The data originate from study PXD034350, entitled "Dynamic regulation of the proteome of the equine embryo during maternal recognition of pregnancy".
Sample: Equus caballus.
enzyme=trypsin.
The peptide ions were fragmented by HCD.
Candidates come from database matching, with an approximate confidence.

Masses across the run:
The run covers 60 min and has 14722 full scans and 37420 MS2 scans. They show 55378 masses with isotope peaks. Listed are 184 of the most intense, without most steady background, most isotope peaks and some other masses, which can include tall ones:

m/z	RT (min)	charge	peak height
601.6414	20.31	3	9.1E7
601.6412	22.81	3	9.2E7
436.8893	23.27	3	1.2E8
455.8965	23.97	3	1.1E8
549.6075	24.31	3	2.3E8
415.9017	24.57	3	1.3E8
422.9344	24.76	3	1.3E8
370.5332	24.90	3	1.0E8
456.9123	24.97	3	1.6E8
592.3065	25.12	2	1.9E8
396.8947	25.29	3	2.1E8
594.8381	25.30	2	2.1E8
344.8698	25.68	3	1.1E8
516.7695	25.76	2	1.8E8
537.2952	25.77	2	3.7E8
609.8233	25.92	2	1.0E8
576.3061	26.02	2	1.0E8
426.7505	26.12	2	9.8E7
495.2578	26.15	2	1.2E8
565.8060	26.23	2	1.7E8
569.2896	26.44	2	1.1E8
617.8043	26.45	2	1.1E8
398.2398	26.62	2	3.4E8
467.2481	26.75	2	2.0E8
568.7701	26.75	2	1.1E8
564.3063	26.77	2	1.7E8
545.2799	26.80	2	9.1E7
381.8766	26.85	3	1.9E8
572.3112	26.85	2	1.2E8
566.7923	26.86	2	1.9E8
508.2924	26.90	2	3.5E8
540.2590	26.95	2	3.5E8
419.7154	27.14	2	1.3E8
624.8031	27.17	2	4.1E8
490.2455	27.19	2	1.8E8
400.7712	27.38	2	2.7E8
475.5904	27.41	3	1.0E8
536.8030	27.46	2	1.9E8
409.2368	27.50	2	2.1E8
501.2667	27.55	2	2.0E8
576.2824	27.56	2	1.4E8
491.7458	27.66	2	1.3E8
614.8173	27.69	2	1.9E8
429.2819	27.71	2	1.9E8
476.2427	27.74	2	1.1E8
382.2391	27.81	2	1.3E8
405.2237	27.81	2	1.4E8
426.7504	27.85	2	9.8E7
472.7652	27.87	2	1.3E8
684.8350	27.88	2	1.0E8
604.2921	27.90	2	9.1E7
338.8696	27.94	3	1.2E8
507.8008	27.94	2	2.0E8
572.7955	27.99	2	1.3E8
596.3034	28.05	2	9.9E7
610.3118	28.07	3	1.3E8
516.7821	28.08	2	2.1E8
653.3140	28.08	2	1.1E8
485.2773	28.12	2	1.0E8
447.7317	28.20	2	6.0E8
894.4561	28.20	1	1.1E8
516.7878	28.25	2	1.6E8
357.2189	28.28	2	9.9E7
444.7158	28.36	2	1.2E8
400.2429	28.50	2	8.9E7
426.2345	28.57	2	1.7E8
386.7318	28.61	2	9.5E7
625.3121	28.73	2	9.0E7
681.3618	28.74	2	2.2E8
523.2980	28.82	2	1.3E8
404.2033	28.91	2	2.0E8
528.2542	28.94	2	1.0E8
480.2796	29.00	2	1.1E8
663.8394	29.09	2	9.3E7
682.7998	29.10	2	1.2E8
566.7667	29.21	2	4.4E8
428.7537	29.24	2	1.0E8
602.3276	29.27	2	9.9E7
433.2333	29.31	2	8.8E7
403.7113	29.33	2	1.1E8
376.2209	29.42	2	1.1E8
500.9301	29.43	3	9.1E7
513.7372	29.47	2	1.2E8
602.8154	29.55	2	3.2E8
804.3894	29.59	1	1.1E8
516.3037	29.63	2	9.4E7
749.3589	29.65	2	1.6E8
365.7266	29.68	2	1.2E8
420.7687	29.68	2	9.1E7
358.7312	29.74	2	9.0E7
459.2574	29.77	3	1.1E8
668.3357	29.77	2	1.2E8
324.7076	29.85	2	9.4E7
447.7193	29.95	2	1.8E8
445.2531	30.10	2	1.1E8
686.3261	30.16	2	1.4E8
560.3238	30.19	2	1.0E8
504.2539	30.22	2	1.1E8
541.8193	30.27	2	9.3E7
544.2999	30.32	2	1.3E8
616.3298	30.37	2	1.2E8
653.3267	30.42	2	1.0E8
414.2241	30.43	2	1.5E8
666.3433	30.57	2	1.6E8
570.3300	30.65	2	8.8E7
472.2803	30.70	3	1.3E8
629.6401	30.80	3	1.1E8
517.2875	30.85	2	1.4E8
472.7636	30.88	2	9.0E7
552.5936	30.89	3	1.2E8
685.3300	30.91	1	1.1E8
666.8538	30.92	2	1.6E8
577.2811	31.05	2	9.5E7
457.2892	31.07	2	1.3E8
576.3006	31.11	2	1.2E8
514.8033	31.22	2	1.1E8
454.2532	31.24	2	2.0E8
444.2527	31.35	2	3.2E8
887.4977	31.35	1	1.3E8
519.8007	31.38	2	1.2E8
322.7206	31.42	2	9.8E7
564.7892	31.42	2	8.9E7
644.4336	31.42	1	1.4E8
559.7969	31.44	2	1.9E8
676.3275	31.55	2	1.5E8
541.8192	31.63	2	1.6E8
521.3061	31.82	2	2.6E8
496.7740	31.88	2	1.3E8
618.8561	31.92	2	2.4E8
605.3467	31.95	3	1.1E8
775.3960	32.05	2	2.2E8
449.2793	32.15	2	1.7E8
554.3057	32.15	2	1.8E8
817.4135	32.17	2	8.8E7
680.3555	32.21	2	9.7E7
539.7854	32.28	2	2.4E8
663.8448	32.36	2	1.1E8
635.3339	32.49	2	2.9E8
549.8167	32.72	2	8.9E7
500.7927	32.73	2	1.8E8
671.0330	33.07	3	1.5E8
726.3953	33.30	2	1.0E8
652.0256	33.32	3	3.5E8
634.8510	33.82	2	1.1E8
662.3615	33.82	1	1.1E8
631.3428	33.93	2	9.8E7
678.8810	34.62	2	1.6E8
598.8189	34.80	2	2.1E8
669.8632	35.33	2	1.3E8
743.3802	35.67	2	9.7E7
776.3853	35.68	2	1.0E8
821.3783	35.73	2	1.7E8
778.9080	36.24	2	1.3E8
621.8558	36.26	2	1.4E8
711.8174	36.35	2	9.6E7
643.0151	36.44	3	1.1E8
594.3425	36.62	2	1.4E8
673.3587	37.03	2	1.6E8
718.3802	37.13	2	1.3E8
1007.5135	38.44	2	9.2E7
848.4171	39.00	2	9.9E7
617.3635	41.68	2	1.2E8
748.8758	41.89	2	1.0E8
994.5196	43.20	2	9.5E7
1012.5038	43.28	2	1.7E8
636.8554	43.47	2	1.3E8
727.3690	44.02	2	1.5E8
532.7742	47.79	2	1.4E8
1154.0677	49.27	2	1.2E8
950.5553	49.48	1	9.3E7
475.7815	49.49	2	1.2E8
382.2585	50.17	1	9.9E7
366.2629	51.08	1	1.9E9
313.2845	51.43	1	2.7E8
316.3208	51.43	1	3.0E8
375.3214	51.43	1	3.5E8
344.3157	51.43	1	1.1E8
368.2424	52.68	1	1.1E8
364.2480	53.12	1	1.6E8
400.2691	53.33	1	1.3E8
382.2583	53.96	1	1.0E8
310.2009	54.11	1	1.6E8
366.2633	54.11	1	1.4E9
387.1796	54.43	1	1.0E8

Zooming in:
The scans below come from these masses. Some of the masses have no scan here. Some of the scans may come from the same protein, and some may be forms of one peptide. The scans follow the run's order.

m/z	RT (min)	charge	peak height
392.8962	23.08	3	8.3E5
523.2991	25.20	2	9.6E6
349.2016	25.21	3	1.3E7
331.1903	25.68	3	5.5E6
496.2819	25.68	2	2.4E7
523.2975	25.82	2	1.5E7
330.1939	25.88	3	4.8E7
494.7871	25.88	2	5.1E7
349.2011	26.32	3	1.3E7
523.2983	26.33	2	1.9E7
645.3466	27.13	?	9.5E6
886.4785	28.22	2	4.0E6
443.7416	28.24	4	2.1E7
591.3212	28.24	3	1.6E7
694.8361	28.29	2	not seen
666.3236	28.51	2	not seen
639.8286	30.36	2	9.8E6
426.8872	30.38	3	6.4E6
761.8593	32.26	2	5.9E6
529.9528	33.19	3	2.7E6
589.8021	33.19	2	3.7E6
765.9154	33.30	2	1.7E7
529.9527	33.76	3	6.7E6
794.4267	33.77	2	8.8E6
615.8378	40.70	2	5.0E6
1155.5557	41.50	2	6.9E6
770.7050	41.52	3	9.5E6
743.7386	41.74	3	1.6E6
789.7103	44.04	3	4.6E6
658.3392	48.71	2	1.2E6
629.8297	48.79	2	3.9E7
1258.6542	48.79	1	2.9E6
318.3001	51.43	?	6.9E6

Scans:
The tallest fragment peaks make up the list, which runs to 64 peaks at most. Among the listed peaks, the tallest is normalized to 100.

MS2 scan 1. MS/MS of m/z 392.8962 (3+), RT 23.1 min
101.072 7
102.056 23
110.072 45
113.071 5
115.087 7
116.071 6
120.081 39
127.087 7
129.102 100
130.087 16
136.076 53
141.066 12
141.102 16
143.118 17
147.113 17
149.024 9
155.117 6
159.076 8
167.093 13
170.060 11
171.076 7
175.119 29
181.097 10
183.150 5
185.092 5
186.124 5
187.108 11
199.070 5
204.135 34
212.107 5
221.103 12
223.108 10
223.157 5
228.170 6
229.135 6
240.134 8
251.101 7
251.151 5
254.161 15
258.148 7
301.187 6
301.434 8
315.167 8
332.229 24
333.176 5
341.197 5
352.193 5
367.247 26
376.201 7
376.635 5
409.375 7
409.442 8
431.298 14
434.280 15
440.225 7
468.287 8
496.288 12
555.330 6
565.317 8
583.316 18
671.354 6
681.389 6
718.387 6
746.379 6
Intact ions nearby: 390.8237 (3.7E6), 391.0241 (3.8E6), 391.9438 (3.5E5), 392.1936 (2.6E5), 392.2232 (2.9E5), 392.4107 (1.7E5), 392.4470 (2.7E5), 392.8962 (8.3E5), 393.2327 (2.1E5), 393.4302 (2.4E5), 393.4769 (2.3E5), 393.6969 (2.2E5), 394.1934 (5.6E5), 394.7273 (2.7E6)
Fragment matches: y1 +K (147.113) | y2 +K(cam) (332.229) | y3 +V (431.298) | y5 +SY (681.389) | y5²⁺ (341.197) | b2 +RP (254.161) | b3 +L (367.247) | b4 +E (496.288) | b5 +S (583.316) | b6 +Y (746.379) | y1-H2O (129.102) | y1-NH3 (130.087) | b3-H2O²⁺ (175.119) | b4-NH3²⁺ (240.134) | b5-H2O (565.317) | a6 (718.387) | immonium E (102.056) | immonium Y (136.076)
Sequence: RPLESYVK(cam)K
Match confidence: 0.75
Also possible: none

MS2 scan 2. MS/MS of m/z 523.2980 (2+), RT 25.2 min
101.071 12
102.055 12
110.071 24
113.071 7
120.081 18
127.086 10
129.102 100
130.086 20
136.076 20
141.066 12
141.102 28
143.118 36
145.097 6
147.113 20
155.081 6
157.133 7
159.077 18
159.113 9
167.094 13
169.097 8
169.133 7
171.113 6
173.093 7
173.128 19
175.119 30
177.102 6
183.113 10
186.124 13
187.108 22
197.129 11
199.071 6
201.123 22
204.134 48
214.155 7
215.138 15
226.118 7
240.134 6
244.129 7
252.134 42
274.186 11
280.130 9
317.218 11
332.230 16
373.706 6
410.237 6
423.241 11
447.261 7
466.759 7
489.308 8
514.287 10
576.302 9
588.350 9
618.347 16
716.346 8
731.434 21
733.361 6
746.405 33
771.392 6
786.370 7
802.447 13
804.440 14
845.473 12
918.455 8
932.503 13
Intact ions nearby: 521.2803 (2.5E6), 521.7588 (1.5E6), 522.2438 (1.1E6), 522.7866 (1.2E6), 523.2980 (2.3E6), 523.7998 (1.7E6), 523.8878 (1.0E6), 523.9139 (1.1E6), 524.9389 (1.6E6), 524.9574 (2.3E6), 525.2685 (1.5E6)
Fragment matches: y1 +K (147.113) | y2 +K(cam) (332.230) | y3 +D (447.261) | y4 +E (576.302) | y6 +GL (746.405) | y6²⁺ (373.706) | y7 +V (845.473) | y7²⁺ (423.241) | y8 +S (932.503) | y8²⁺ (466.759) | b2 +LS (201.123) | y1-H2O (129.102) | y1-NH3 (130.086) | b2-H2O (183.113) | a2 (173.128) | int(SVG-H2O) (226.118) | int(SVG) (244.129) | immonium E (102.055)
Sequence: LSVGLEDK(cam)K
Match confidence: 0.60
Also possible: LSVGLEDKK(cam), probability 0.10
The doubt is over which residue is modified.

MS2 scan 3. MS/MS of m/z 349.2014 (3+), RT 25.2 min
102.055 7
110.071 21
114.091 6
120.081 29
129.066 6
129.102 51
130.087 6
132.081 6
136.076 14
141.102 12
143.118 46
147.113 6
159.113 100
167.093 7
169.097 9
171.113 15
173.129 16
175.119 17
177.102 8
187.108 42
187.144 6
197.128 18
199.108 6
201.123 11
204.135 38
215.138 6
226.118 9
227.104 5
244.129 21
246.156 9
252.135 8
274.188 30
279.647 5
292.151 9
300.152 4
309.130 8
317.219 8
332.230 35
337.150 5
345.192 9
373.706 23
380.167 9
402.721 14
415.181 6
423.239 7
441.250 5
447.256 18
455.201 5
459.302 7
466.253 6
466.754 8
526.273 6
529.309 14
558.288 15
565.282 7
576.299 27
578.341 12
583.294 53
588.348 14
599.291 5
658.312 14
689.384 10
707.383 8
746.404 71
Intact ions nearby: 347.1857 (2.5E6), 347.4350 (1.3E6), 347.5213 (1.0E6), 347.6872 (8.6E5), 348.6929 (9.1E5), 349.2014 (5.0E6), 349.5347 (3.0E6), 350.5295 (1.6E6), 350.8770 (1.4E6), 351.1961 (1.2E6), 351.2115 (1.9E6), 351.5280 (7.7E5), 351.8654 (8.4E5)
Fragment matches: y1 +K (147.113) | y2 +K(cam) (332.230) | y3 +D (447.256) | y4 +E (576.299) | y5 +L (689.384) | y5²⁺ (345.192) | y6 +G (746.404) | y6²⁺ (373.706) | y7²⁺ +V (423.239) | y8²⁺ +S (466.754) | b2 +LS (201.123) | y1-H2O (129.102) | y1-NH3 (130.087) | y4-H2O (558.288) | y4-H2O²⁺ (279.647) | a2 (173.129) | int(SVG-H2O) (226.118) | int(SVG) (244.129) | int(GLED) (415.181) | immonium E (102.055)
Sequence: LSVGLEDK(cam)K
Match confidence: 0.65
Also possible: LSVGLED(cam)KK, probability 0.05
The doubt is over which residue is modified.

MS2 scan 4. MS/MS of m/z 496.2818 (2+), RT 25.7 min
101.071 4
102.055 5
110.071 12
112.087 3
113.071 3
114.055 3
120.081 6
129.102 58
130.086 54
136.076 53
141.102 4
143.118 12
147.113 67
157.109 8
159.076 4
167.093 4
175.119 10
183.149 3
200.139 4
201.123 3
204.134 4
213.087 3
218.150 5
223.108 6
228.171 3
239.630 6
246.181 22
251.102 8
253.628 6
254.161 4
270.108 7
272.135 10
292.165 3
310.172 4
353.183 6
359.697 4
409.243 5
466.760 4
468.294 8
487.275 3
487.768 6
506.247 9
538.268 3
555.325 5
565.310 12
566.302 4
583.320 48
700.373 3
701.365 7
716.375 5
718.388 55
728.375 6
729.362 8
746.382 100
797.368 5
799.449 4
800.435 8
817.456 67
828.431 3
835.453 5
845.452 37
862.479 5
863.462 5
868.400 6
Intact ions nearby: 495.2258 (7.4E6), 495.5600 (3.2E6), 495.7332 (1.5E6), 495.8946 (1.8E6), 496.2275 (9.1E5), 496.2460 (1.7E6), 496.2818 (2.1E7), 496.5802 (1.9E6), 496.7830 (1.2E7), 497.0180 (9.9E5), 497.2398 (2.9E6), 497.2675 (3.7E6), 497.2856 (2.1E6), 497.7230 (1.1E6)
Fragment matches: y1 +K (147.113) | y2 +V (246.181) | y3 +Y (409.243) | y7 (835.453) | b2 +RP (254.161) | b5 +LES (583.320) | b5²⁺ (292.165) | b6 +Y (746.382) | b7 +V (845.452) | y1-H2O (129.102) | y1-NH3 (130.086) | y2-H2O (228.171) | b5-H2O (565.310) | b6-H2O (728.375) | b6-NH3 (729.362) | b7-NH3 (828.431) | a5 (555.325) | a6 (718.388) | a7 (817.456) | precursor-H2O²⁺ (487.275) | precursor-NH3²⁺ (487.768) | int(SY-CO) (223.108) | int(SY) (251.102) | immonium E (102.055) | immonium R-NH3 (112.087) | immonium Y (136.076)
Sequence: RPLESYVK
Match confidence: 0.99
Also possible: none

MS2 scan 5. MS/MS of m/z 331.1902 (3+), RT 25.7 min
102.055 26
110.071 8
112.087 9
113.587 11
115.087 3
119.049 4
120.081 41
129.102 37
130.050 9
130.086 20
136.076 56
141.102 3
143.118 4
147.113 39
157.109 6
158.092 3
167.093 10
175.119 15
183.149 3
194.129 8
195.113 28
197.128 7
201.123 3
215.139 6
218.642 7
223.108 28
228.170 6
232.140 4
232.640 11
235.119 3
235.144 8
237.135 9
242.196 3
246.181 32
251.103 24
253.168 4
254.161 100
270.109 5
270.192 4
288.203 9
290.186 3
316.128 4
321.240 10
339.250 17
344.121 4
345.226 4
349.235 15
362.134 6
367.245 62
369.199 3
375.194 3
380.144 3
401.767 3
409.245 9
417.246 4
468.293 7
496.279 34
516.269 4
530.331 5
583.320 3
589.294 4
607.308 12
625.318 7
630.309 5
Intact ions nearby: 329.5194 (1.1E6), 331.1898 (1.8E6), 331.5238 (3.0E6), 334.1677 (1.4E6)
The same neutral mass as scan 4, in a different charge state and at about the same time. Recurring here: that scan's b2, b5, y1, y2 and y3.
Fragment matches: y1 +K (147.113) | y2 +V (246.181) | y3 +Y (409.245) | y5 +ES (625.318) | b2 +RP (254.161) | b3 +L (367.245) | b5 +ES (583.320) | y1-H2O (129.102) | y1-NH3 (130.086) | y2-H2O (228.170) | y5-H2O (607.308) | b2-NH3 (237.135) | b3-H2O (349.235) | b3-H2O²⁺ (175.119) | a3 (339.250) | precursor²⁺ (496.279) | int(SY-CO) (223.108) | int(SY) (251.103) | int(ESY-H2O) (362.134) | int(ESY) (380.144) | immonium E (102.055) | immonium R-NH3 (112.087) | immonium Y (136.076)
Sequence: RPLESYVK
Match confidence: 0.99
Also possible: none

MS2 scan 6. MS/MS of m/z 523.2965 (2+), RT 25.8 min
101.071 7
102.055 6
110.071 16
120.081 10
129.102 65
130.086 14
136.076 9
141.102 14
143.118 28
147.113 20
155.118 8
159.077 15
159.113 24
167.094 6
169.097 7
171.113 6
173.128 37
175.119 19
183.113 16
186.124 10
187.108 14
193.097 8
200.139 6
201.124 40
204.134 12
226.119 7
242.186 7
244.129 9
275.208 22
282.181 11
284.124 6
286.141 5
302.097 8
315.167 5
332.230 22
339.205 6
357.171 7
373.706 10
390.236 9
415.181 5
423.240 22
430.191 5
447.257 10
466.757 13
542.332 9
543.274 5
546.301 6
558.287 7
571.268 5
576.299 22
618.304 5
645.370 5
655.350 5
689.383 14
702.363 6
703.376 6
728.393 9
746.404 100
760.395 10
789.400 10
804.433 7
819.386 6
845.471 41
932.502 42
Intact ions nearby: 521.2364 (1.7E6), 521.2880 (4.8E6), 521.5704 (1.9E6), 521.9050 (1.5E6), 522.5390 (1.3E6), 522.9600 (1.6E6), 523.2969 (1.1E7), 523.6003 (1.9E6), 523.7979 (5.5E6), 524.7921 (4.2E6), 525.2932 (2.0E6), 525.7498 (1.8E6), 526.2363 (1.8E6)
Fragment matches: y1 +K (147.113) | y2 +K (275.208) | y3 +D(cam) (447.257) | y4 +E (576.299) | y5 +L (689.383) | y6 +G (746.404) | y6²⁺ (373.706) | y7 +V (845.471) | y7²⁺ (423.240) | y8 +S (932.502) | y8²⁺ (466.757) | b2 +LS (201.124) | y1-H2O (129.102) | y1-NH3 (130.086) | y4-H2O (558.287) | y6-H2O (728.393) | b2-H2O (183.113) | b3-H2O (282.181) | b4-H2O (339.205) | a2 (173.128) | int(GL-CO) (143.118) | int(SV-CO) (159.113) | int(SV-H2O) (169.097) | int(GL) (171.113) | int(SV) (187.108) | int(SVG-H2O) (226.119) | int(SVG) (244.129) | int(ED(cam)) (302.097) | int(LED(cam)) (415.181) | int(ED(cam)K) (430.191) | int(LED(cam)K) (543.274) | immonium E (102.055)
Sequence: LSVGLED(cam)KK
Match confidence: 0.35
Also possible: LSVGLE(cam)DKK, probability 0.25; LSVGLEDK(cam)K, probability 0.10
The doubt is over which residue is modified.

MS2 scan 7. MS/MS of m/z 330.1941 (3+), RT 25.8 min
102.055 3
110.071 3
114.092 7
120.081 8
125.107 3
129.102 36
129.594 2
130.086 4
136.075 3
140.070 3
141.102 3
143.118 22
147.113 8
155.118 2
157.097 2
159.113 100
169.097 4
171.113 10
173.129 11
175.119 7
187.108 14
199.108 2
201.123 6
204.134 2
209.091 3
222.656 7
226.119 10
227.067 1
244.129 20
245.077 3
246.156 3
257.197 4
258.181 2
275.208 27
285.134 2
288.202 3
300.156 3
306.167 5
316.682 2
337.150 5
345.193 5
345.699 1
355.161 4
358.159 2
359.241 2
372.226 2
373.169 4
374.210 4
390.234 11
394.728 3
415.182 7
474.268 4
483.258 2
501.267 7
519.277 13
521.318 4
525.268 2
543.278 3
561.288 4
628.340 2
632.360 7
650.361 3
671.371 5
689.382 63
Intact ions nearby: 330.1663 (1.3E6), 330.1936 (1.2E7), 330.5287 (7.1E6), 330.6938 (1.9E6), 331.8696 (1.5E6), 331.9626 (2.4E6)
Fragment matches: y1 +K (147.113) | y2 +K (275.208) | y3 +D (390.234) | y4 +E (519.277) | y5 +L (632.360) | y5²⁺ (316.682) | y6 +G (689.382) | y6²⁺ (345.193) | y7²⁺ +V (394.728) | b2 +LS (201.123) | y1-H2O (129.102) | y1-NH3 (130.086) | y2-H2O (257.197) | y2-NH3 (258.181) | y2-NH3²⁺ (129.594) | y3-H2O (372.226) | y3-NH3²⁺ (187.108) | y4-H2O (501.267) | y6-H2O (671.371) | a2 (173.129) | int(SVG-H2O) (226.119) | int(SVG) (244.129) | int(GLE) (300.156) | int(EDK-H2O) (355.161) | int(LED) (358.159) | int(EDK) (373.169) | int(GLED) (415.182) | immonium E (102.055)
Sequence: LSVGLEDKK
Match confidence: 0.99
Also possible: none

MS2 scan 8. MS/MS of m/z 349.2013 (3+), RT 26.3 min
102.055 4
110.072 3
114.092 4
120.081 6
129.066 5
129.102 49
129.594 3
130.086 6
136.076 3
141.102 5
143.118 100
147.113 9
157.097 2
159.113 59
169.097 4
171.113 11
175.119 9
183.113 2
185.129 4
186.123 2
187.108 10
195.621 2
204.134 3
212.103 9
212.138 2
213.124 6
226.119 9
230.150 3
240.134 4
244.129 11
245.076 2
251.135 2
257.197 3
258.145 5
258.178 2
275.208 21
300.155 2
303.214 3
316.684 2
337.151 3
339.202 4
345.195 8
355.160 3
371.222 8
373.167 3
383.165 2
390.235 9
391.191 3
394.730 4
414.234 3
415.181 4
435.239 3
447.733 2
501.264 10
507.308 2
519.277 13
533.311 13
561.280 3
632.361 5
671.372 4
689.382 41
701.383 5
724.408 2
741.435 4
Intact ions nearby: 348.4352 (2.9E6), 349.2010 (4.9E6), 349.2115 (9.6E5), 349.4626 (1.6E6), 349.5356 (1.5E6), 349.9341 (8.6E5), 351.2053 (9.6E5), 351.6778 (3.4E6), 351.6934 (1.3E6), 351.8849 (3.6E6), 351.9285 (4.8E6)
Compared with scan 7, this peptide measures about 57.02 Da heavier. The peaks in common include that scan's y2, y3, y4, y5, y5²⁺, y6, y6²⁺ and y7²⁺. Shifted by that mass: that scan's b2 to 258.145.
Fragment matches: y1 +K (147.113) | y2 +K (275.208) | y3 +D (390.235) | y3²⁺ (195.621) | y4 +E (519.277) | y5 +L (632.361) | y5²⁺ (316.684) | y6 +G (689.382) | y6²⁺ (345.195) | y7²⁺ +V (394.730) | b1 +(cam)-L (171.113) | b2 +S (258.145) | b4 +VG (414.234) | y1-H2O (129.102) | y1-NH3 (130.086) | y2-H2O (257.197) | y2-NH3 (258.178) | y2-NH3²⁺ (129.594) | y3-NH3²⁺ (187.108) | y4-H2O (501.264) | y4-H2O²⁺ (251.135) | y6-H2O (671.372) | b2-H2O (240.134) | b3-H2O (339.202) | a1 (143.118) | a2 (230.150) | int(VG) (157.097) | int(DK) (244.129) | int(ED) (245.076) | int(GLE) (300.155) | int(GLED) (415.181) | immonium E (102.055)
Sequence: (cam)-LSVGLEDKK
Match confidence: 0.85
Also possible: none

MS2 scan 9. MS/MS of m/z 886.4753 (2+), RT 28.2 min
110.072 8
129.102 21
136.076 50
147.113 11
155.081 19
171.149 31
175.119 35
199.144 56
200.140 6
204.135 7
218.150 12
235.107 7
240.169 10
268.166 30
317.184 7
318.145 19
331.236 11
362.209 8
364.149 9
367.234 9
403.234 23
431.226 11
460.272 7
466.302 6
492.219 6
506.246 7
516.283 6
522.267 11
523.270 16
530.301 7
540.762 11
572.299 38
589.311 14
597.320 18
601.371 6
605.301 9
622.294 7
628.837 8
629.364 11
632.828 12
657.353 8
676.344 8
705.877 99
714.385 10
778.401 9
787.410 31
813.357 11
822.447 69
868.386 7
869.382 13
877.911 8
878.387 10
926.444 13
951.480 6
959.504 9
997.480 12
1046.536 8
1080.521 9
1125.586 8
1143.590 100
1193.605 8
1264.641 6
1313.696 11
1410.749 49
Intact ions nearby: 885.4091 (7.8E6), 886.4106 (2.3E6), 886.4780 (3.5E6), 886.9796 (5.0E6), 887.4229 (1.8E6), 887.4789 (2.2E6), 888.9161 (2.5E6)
Fragment matches: y1 +K (147.113) | y2 +A (218.150) | y3 +L (331.236) | y4 +E (460.272) | y7 +PQH (822.447) | y8 +H (959.504) | y9 +S (1046.536) | y10 +P (1143.590) | y10²⁺ (572.299) | y11²⁺ +L (628.837) | y12 +G (1313.696) | y12²⁺ (657.353) | y13 +P (1410.749) | y13²⁺ (705.877) | y14²⁺ +Y (787.410) | b2 +VV (199.144) | b3 +Y (362.209) | b5 +PG (516.283) | b6 +L (629.364) | y1-H2O (129.102) | y2-H2O (200.140) | y10-H2O (1125.586) | y14-H2O²⁺ (778.401) | a2 (171.149) | a6 (601.371) | int(PG) (155.081) | int(PGL) (268.166) | int(YPG) (318.145) | int(YPGL) (431.226) | int(PQHE) (492.219) | int(PGLPSH) (589.311) | int(PQHEL) (605.301) | int(PQHELA) (676.344) | immonium H (110.072) | immonium Y (136.076)
Sequence: VVYPGLPSHPQHELAK
Match confidence: 0.99
Also possible: none

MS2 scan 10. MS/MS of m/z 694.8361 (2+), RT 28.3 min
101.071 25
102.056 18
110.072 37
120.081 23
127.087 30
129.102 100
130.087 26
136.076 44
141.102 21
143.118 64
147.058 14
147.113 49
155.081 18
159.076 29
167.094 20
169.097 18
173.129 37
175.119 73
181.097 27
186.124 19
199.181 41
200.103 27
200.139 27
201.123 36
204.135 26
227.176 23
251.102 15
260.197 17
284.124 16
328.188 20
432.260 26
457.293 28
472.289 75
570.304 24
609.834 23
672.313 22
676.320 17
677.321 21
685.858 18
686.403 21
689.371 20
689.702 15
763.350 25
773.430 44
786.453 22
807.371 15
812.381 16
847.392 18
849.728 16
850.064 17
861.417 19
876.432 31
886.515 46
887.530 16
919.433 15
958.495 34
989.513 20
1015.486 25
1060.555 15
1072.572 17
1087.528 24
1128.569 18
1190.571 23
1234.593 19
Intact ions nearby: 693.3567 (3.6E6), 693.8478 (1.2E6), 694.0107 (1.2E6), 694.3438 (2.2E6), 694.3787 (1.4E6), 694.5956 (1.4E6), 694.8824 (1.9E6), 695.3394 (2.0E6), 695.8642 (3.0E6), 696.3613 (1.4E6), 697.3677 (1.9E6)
Fragment matches: y1 +R (175.119) | y4 +PSI (472.289) | y7 +SQV (786.453) | y8 +D(cam) (958.495) | y9 +E (1087.528) | b2-H2O (155.081) | b3-H2O (284.124) | immonium Q (101.071) | immonium E (102.056)
Sequence: ATEED(cam)SQVPSIR
Match confidence: 0.40
Also possible: none

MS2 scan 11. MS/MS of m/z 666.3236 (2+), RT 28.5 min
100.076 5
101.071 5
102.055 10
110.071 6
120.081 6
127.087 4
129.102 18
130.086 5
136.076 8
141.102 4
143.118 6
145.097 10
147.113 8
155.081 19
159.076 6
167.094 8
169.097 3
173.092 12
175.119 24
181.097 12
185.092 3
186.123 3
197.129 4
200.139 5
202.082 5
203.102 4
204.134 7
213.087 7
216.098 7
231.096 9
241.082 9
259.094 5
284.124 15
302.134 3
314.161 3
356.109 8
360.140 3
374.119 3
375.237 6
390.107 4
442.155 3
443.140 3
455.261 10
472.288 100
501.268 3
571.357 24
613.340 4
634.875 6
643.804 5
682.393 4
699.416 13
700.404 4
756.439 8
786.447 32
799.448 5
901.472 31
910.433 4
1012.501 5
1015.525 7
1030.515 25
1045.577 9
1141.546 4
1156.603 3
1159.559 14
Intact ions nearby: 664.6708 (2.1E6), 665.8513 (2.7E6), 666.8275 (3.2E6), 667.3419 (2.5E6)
Fragment matches: y1 +R (175.119) | y3 +SI (375.237) | y4 +P (472.288) | y5 +V (571.357) | y6 +Q (699.416) | y7 +S (786.447) | y8 +D (901.472) | y9 +E (1030.515) | y10 +E (1159.559) | b2 +AT (173.092) | b3 +E (302.134) | y4-NH3 (455.261) | y6-NH3 (682.393) | y9-H2O (1012.501) | y10-H2O (1141.546) | b2-H2O (155.081) | b3-H2O (284.124) | a2 (145.097) | int(PS) (185.092) | int(VP) (197.129) | int(TE-CO) (203.102) | int(TE-H2O) (213.087) | int(SQ) (216.098) | int(TE) (231.096) | int(EE-H2O) (241.082) | int(EE) (259.094) | int(EED-H2O) (356.109) | int(TEE) (360.140) | int(EED) (374.119) | immonium Q (101.071) | immonium E (102.055)
Sequence: ATEEDSQVPSIR
Match confidence: 0.99
Also possible: none

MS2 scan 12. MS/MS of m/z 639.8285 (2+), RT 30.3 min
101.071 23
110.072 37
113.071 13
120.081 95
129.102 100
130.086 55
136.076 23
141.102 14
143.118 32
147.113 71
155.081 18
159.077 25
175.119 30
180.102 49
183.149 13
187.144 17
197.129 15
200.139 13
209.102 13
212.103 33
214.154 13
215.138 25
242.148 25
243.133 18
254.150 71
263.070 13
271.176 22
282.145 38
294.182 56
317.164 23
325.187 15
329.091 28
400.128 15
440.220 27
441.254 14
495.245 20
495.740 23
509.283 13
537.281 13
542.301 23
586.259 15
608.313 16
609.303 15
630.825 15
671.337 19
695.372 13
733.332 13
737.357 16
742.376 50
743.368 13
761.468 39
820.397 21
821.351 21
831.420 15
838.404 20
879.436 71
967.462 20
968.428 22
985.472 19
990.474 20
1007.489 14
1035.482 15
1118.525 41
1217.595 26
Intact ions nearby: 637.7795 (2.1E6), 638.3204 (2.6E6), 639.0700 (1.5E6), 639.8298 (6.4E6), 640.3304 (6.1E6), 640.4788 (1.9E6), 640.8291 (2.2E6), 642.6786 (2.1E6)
Fragment matches: y1 +K (147.113) | y2 +F (294.182) | y3 +F (441.254) | y4 +T (542.301) | y5 +E (671.337) | y6 +A (742.376) | y7 +H (879.436) | y7²⁺ (440.220) | y8 +Q (1007.489) | b2 +GT (159.077) | b5 +LQH (537.281) | b6 +A (608.313) | b7 +E (737.357) | b8 +T (838.404) | b9 +F (985.472) | y1-H2O (129.102) | y1-NH3 (130.086) | y8-NH3 (990.474) | y8-H2O²⁺ (495.245) | y8-NH3²⁺ (495.740) | b3-H2O (254.150) | b8-H2O (820.397) | b9-H2O (967.462) | b9-NH3 (968.428) | a5 (509.283) | precursor-H2O²⁺ (630.825) | int(TL-CO) (187.144) | int(TL-H2O) (197.129) | int(HA) (209.102) | int(LQ-CO) (214.154) | int(TL) (215.138) | int(LQ) (242.148) | immonium Q (101.071) | immonium H (110.072) | immonium F (120.081)
Sequence: GTLQHAETFFK
Match confidence: 0.99
Also possible: none

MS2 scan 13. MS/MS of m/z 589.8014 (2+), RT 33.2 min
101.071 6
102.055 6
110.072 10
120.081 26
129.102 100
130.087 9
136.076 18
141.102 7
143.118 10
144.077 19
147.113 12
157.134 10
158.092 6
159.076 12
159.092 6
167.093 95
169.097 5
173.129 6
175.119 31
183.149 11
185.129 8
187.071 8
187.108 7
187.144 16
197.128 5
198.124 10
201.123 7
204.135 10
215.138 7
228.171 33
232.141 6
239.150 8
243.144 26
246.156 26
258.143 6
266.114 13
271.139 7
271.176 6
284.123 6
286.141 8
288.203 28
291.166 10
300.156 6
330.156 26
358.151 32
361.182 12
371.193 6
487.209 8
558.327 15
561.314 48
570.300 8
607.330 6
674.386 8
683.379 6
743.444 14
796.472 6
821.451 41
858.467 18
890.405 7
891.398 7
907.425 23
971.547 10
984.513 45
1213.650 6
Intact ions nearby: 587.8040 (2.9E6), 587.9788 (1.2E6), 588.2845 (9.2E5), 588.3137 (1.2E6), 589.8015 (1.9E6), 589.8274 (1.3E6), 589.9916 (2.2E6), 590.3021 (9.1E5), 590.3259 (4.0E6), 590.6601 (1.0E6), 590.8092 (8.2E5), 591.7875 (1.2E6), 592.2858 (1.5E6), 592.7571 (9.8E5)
Fragment matches: y1 +R (175.119) | y2 +I (288.203) | y6 (674.386) | y7 +F (821.451) | y8 +Y (984.513) | b2 +H(cam)Y (358.151) | b7 (891.398) | y1-NH3 (158.092) | y2-NH3 (271.176) | b3-H2O (487.209) | a1 (167.093) | a2 (330.156) | int(SLG) (258.143) | int(LGE) (300.156) | immonium E (102.055) | immonium H (110.072) | immonium F (120.081) | immonium Y (136.076)
Sequence: H(cam)YFSLGEIR
Match confidence: 0.75
Also possible: (cam)-HYFSLGEIR, probability 0.15
The doubt is over which residue is modified.

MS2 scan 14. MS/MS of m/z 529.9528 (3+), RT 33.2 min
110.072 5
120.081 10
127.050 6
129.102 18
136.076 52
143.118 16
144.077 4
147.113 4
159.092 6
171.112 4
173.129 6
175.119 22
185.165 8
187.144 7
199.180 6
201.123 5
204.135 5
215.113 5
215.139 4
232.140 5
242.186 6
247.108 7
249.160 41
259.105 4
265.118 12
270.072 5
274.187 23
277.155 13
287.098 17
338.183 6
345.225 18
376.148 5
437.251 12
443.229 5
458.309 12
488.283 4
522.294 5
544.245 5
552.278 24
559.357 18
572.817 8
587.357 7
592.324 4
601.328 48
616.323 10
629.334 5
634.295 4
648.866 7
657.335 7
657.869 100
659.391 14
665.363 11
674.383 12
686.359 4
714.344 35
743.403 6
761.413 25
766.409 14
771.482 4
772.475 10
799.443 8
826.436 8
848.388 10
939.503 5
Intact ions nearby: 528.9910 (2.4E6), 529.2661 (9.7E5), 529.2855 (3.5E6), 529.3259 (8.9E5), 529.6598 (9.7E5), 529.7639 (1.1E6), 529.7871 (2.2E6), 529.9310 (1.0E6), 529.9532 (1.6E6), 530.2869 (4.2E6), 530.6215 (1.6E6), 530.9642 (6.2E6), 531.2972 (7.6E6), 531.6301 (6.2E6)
Fragment matches: nothing assigned
Sequence: no reliable match

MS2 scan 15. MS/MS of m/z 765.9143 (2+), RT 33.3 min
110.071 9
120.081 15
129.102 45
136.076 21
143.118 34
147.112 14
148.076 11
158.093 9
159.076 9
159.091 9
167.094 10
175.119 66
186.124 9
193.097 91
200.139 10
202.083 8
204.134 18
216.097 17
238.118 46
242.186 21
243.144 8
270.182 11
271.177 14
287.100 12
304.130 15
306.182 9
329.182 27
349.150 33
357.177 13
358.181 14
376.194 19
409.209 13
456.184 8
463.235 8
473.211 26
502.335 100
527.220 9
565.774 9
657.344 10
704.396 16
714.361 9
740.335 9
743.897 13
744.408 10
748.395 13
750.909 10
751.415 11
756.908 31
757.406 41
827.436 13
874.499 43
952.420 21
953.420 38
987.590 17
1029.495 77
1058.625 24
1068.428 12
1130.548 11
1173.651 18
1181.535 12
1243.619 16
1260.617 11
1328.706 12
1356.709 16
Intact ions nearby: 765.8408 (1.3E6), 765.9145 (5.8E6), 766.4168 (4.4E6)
Fragment matches: y1 +R (175.119) | y4 +TLI (502.335) | y6 +SD (704.396) | y8 +GI (874.499) | y9 +L (987.590) | y10 +A (1058.625) | y11 +D (1173.651) | b2 +SN (202.083) | b3 +R (358.181) | b4 +D (473.211) | b7 +ALG (714.361) | b8 +I (827.436) | b10 +SD (1029.495) | b11 +T (1130.548) | b11²⁺ (565.774) | b12 +L (1243.619) | b13 +I (1356.709) | y1-NH3 (158.093) | y2-NH3 (271.177) | b4-NH3 (456.184) | b5-NH3 (527.220) | precursor-H2O²⁺ (756.908) | precursor-NH3²⁺ (757.406) | int(DALG) (357.177)
Sequence: SNRDALGISDTLIR
Match confidence: 0.99
Also possible: none

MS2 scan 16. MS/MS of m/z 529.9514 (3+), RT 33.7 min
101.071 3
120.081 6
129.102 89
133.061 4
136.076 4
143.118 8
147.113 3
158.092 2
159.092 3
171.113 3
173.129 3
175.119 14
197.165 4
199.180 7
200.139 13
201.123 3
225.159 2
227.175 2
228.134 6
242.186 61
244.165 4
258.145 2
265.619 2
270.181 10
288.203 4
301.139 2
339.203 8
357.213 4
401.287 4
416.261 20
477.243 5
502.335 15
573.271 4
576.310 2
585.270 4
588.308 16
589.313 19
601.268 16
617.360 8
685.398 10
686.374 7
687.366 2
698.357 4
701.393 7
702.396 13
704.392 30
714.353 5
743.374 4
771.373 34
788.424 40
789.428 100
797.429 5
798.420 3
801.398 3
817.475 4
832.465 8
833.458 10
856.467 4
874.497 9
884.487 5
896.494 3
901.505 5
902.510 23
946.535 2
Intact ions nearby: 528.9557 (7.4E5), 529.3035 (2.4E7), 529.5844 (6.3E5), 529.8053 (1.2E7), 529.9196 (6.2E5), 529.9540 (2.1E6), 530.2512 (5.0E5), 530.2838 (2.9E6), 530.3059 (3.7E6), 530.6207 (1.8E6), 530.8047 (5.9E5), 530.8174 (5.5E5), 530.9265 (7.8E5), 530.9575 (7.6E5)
Fragment matches: y1 +R (175.119) | y2 +I (288.203) | y3 +L (401.287) | y4 +T (502.335) | y5 +D (617.360) | y6 +S (704.392) | y7 +I (817.475) | y8 +G (874.497) | b4²⁺ (265.619) | b5 +A (601.268) | b5²⁺ (301.139) | b6 +L (714.353) | b7 +G (771.373) | y1-NH3 (158.092) | y6-NH3 (687.366) | b9-H2O²⁺ (477.243) | a5 (573.271) | a7 (743.374) | int(GIS) (258.145)
Sequence: (cam)-SNRDALGISDTLIR
Match confidence: 0.35
Also possible: SNRD(cam)ALGISDTLIR, probability 0.30
The doubt is over which residue is modified.

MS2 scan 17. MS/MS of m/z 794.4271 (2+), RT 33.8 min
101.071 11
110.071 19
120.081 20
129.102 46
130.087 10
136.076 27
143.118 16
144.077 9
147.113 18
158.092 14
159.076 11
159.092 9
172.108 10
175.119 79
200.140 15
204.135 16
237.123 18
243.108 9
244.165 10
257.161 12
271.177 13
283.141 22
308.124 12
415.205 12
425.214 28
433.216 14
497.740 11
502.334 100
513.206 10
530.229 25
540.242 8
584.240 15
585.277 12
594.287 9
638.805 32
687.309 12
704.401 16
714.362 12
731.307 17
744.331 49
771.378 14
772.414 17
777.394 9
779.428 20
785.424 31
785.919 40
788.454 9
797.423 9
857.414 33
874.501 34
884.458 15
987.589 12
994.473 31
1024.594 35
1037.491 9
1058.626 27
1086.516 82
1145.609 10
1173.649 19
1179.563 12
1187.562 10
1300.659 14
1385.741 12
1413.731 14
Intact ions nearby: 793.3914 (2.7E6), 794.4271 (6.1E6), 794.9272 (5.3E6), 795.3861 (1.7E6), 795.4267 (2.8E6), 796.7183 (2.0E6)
Against scan 15, this peptide measures about 57.03 Da heavier. Shared peaks include scan 15's y1, y4, y6, y8, y9, y10 and y11. Shifted by that mass: scan 15's b3 to 415.205, b4 to 530.229, b7 to 771.378, b8 to 884.458, b10 to 1086.516.
Fragment matches: y1 +R (175.119) | y4 +TLI (502.334) | y6 +SD (704.401) | y8 +GI (874.501) | y9 +L (987.589) | y10 +A (1058.626) | y11 +D (1173.649) | b3 +(cam)-SNR (415.205) | b4 +D (530.229) | b6 +AL (714.362) | b7 +G (771.378) | b8 +I (884.458) | b10 +SD (1086.516) | b11 +T (1187.562) | b11²⁺ (594.287) | b12 +L (1300.659) | b13 +I (1413.731) | y1-NH3 (158.092) | y2-NH3 (271.177) | b4-NH3 (513.206) | b5-NH3 (584.240) | b11-H2O²⁺ (585.277) | a13 (1385.741) | precursor-H2O²⁺ (785.424) | precursor-NH3²⁺ (785.919)
Sequence: (cam)-SNRDALGISDTLIR
Match confidence: 0.55
Also possible: none

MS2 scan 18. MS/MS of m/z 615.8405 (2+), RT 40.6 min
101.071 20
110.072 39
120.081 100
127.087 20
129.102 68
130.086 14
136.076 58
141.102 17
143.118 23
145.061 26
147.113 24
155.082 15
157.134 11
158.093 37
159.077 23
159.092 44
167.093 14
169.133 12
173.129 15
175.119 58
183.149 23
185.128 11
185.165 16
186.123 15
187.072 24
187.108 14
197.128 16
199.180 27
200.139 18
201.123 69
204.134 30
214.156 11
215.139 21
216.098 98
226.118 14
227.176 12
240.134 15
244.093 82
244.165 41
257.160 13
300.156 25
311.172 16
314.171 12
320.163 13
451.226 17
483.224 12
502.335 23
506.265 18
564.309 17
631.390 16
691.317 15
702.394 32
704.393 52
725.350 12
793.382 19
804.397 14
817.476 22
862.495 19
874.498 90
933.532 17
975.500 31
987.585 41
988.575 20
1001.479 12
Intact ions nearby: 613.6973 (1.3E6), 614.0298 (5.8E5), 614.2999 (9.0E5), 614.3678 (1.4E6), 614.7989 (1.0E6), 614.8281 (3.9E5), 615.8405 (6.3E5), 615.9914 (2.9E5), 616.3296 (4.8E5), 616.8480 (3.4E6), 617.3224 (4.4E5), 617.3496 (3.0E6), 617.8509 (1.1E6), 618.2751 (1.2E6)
Fragment matches: y1 +R (175.119) | y4 +TLI (502.335) | y6 +SD (704.393) | y7 +I (817.476) | y8 +G (874.498) | y9 +L (987.585) | b2 +D(cam)A (244.093) | y1-NH3 (158.093) | a1 (145.061) | a2 (216.098)
Sequence: D(cam)ALGISDTLIR
Match confidence: 0.45
Also possible: (cam)-DALGISDTLIR, probability 0.25
The doubt is over which residue is modified.

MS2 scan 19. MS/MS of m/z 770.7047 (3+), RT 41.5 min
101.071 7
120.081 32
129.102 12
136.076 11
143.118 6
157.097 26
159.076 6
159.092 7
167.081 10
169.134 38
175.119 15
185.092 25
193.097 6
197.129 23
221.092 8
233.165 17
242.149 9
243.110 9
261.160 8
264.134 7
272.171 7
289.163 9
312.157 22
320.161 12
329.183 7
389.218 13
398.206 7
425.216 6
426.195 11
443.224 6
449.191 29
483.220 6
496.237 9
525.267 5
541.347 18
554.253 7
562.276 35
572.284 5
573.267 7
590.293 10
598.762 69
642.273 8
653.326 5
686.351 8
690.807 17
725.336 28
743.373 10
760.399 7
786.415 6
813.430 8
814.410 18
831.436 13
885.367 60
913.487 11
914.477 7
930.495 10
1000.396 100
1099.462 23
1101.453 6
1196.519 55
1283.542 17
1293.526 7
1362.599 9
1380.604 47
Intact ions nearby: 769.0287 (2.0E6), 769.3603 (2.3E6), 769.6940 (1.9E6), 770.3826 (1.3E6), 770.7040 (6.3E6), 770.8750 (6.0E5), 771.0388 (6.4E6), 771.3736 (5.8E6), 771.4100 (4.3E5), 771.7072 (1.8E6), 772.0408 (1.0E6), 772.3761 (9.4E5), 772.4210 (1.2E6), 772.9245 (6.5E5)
Fragment matches: y1 +R (175.119) | y2 +N (289.163) | y3 +C(cam) (449.191) | y4 +L (562.276) | y5 +Y (725.336) | y6 +C(cam) (885.367) | y7 +D (1000.396) | y8 +V (1099.462) | y9 +P (1196.519) | y9²⁺ (598.762) | y10 +S (1283.542) | y10²⁺ (642.273) | y11 +P (1380.604) | y11²⁺ (690.807) | b2 +FL (261.160) | b3 +Q (389.218) | b5 +NS (590.293) | b7 +LG (760.399) | b8 +A (831.436) | b9 +V (930.495) | y11-H2O (1362.599) | b5-H2O (572.284) | b5-NH3 (573.267) | b6-NH3 (686.351) | b7-NH3 (743.373) | b8-H2O (813.430) | b8-NH3 (814.410) | a2 (233.165) | int(PS-CO) (157.097) | int(PS-H2O) (167.081) | int(VP-CO) (169.134) | int(PS) (185.092) | int(VP) (197.129) | int(LQ) (242.149) | int(QN) (243.110) | int(PVD) (312.157) | int(SLGA) (329.183) | int(LQNS) (443.224) | int(PSPVD) (496.237) | immonium Q (101.071) | immonium F (120.081) | immonium Y (136.076)
Sequence: FLQNSLGAVPSPVDC(cam)YLC(cam)NR
Match confidence: 0.99
Also possible: none

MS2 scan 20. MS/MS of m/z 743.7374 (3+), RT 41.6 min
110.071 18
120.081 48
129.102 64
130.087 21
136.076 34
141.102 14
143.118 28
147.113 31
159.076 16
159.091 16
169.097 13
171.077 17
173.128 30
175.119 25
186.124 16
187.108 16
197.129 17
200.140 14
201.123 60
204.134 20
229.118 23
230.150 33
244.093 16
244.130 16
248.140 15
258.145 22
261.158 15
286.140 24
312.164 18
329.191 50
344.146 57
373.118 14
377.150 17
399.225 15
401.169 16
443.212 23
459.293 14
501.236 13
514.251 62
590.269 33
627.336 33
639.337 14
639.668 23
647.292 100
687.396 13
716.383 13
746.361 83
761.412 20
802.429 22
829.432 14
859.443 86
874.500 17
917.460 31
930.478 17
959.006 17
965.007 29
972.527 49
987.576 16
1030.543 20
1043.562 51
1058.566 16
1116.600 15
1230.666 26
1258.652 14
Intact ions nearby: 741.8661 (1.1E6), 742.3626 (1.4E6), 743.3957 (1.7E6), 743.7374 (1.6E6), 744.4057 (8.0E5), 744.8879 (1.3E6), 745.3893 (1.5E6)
Fragment matches: y1 +K (147.113) | y4 +QAL (459.293) | y4²⁺ (230.150) | y6 +LD (687.396) | y7 +D (802.429) | y8 +D (917.460) | y9 +L (1030.543) | y11 +DL (1258.652) | y17²⁺ (965.007) | b2 +LS (201.123) | y1-H2O (129.102) | y1-NH3 (130.087) | a2 (173.128)
Sequence: LSVGLEDKKDLLDDLDQALK as its M+1 isotope
Match confidence: 0.90
Also possible: none

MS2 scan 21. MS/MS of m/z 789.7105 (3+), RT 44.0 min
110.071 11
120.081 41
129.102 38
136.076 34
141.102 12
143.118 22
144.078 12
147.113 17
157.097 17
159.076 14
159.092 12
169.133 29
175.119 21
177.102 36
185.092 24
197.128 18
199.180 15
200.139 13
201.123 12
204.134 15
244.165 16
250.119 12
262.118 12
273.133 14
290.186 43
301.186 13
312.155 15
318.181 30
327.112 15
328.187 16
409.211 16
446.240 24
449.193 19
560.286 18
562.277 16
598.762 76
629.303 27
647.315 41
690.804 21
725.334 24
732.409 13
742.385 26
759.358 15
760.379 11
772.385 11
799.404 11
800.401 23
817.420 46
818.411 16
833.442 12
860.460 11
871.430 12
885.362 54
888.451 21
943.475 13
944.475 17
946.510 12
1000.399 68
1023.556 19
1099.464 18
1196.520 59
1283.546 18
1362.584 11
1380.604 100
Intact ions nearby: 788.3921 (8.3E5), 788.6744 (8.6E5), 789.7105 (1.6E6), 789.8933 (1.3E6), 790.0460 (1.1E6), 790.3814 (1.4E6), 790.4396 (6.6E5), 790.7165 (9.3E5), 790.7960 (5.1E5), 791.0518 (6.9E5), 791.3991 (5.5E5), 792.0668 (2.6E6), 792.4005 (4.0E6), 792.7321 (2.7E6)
Against scan 19, the neutral mass is about 57.02 Da heavier. Shared peaks include that scan's y6, y7, y8, y9, y9²⁺, y10, y11 and y11²⁺. Shifted by that mass: that scan's b2 to 318.181, b3 to 446.240, b5 to 647.315, b7 to 817.420, b8 to 888.451.
Fragment matches: y1 +R (175.119) | y3 +C(cam)N (449.193) | y4 +L (562.277) | y5 +Y (725.334) | y6 +C(cam) (885.362) | y7 +D (1000.399) | y8 +V (1099.464) | y9 +P (1196.520) | y9²⁺ (598.762) | y10 +S (1283.546) | y11 +P (1380.604) | y11²⁺ (690.804) | b2 +(cam)-FL (318.181) | b3 +Q (446.240) | b4 +N (560.286) | b5 +S (647.315) | b7 +LG (817.420) | b8 +A (888.451) | y11-H2O (1362.584) | b5-H2O (629.303) | b6-H2O (742.385) | b7-H2O (799.404) | b7-NH3 (800.401) | b8-NH3 (871.430) | a1 (177.102) | a2 (290.186) | a8 (860.460) | int(PS-CO) (157.097) | int(VP-CO) (169.133) | int(PS) (185.092) | int(VP) (197.128) | int(SL) (201.123) | int(PVD) (312.155) | immonium F (120.081) | immonium Y (136.076)
Sequence: (cam)-FLQNSLGAVPSPVDC(cam)YLC(cam)NR
Match confidence: 0.70
Also possible: none

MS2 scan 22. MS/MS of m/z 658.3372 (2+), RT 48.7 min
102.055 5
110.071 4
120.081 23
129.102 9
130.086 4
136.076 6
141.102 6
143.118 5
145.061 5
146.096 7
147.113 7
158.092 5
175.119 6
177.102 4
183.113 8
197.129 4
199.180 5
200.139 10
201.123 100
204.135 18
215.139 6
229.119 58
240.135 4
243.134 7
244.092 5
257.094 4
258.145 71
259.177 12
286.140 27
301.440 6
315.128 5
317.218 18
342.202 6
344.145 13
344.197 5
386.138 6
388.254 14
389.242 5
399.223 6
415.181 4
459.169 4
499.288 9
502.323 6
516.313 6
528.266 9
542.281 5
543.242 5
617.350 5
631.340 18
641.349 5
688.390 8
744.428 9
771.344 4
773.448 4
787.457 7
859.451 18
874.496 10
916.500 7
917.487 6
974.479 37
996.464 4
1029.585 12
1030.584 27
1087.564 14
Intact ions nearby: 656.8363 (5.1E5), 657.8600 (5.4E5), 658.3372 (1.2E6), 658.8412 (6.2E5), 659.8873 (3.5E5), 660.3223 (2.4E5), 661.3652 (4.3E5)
Fragment matches: nothing assigned
Sequence: unassigned

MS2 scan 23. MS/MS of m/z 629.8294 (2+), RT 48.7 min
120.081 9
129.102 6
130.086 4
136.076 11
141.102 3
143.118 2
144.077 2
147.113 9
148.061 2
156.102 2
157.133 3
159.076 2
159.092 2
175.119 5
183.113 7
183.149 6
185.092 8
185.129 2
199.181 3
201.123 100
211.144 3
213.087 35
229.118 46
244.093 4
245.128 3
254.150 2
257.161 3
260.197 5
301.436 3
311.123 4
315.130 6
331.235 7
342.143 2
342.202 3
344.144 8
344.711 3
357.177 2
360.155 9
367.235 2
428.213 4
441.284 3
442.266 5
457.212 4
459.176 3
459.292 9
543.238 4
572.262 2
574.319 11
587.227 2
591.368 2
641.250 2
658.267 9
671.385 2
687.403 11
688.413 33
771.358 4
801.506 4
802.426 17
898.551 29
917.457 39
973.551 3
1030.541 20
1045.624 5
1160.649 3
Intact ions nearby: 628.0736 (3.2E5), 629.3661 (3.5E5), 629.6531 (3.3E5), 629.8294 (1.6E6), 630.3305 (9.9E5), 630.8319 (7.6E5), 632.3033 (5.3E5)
Fragment matches: y1 +K (147.113) | y2 +L (260.197) | y3 +A (331.235) | y4 +Q (459.292) | y5 +D (574.319) | y6 +L (687.403) | y7 +D (802.426) | y8 +D (917.457) | y9 +L (1030.541) | b2 +DL (229.118) | b3 +L (342.202) | y1-H2O (129.102) | y1-NH3 (130.086) | y4-H2O (441.284) | y4-NH3 (442.266) | a2 (201.123) | int(AL-CO) (157.133) | int(AL) (185.129) | int(DQ) (244.093) | int(DQA) (315.130) | int(LDD) (344.144) | int(LDQ) (357.177) | int(LDQA) (428.213)
Sequence: DLLDDLDQALK
Match confidence: 0.99
Also possible: none

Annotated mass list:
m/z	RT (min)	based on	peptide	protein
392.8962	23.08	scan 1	RPLESYVK(cam)K (uncertain)	GALNT1, if the peptide is right
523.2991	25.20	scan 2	LSVGLEDK(cam)K (uncertain)	CTH, if the peptide is right
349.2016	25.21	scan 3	LSVGLEDK(cam)K (uncertain)	CTH, if the peptide is right
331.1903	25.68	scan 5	RPLESYVK	GALNT1
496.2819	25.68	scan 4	RPLESYVK	GALNT1
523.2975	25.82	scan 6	LSVGLED(cam)KK (only a guess)	CTH, if the peptide is right
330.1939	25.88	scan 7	LSVGLEDKK	CTH
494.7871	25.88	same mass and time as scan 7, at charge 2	LSVGLEDKK	CTH
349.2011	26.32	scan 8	(cam)-LSVGLEDKK	CTH
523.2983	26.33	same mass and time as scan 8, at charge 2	(cam)-LSVGLEDKK	CTH
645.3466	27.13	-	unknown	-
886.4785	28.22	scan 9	VVYPGLPSHPQHELAK	CTH
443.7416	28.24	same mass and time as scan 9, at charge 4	VVYPGLPSHPQHELAK	CTH
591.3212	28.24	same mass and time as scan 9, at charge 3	VVYPGLPSHPQHELAK	CTH
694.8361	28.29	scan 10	ATEED(cam)SQVPSIR (only a guess)	GALNT1, if the peptide is right
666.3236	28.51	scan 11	ATEEDSQVPSIR	GALNT1
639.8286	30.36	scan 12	GTLQHAETFFK	CTH
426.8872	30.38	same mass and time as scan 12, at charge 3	GTLQHAETFFK	CTH
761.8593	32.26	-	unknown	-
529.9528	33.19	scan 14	unknown	-
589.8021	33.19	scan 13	H(cam)YFSLGEIR (site uncertain)	GALNT1
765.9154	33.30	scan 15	SNRDALGISDTLIR	CTH
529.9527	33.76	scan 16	(cam)-SNRDALGISDTLIR (only a guess)	CTH, if the peptide is right
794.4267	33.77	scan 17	(cam)-SNRDALGISDTLIR (uncertain)	CTH, if the peptide is right
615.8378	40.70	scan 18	D(cam)ALGISDTLIR (only a guess)	CTH, if the peptide is right
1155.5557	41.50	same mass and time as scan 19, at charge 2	FLQNSLGAVPSPVDC(cam)YLC(cam)NR	CTH
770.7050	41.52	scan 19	FLQNSLGAVPSPVDC(cam)YLC(cam)NR	CTH
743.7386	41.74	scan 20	LSVGLEDKKDLLDDLDQALK as its M+1 isotope	CTH
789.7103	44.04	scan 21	(cam)-FLQNSLGAVPSPVDC(cam)YLC(cam)NR (uncertain)	CTH, if the peptide is right
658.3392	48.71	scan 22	unknown	-
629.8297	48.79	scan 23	DLLDDLDQALK	CTH
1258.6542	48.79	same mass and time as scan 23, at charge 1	DLLDDLDQALK	CTH
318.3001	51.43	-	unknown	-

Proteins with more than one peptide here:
- Scans 4, 5, 11 and 13: 3 peptides of Polypeptide N-acetylgalactosaminyltransferase (GALNT1, F7BR14). These scans cover residues 165-172, 427-435 and 527-538 of its 559 residues. Scans 1 and 10 may belong here too.
- Scans 7, 8, 9, 12, 15, 19, 20 and 23: 7 peptides of Cystathionine gamma-lyase (CTH, A0A9L0R180). These scans cover residues 265-284, 316-331, 347-357 and 389-422 of its 432 residues. Scans 2, 3, 6, 16, 17, 18 and 21 may belong here too.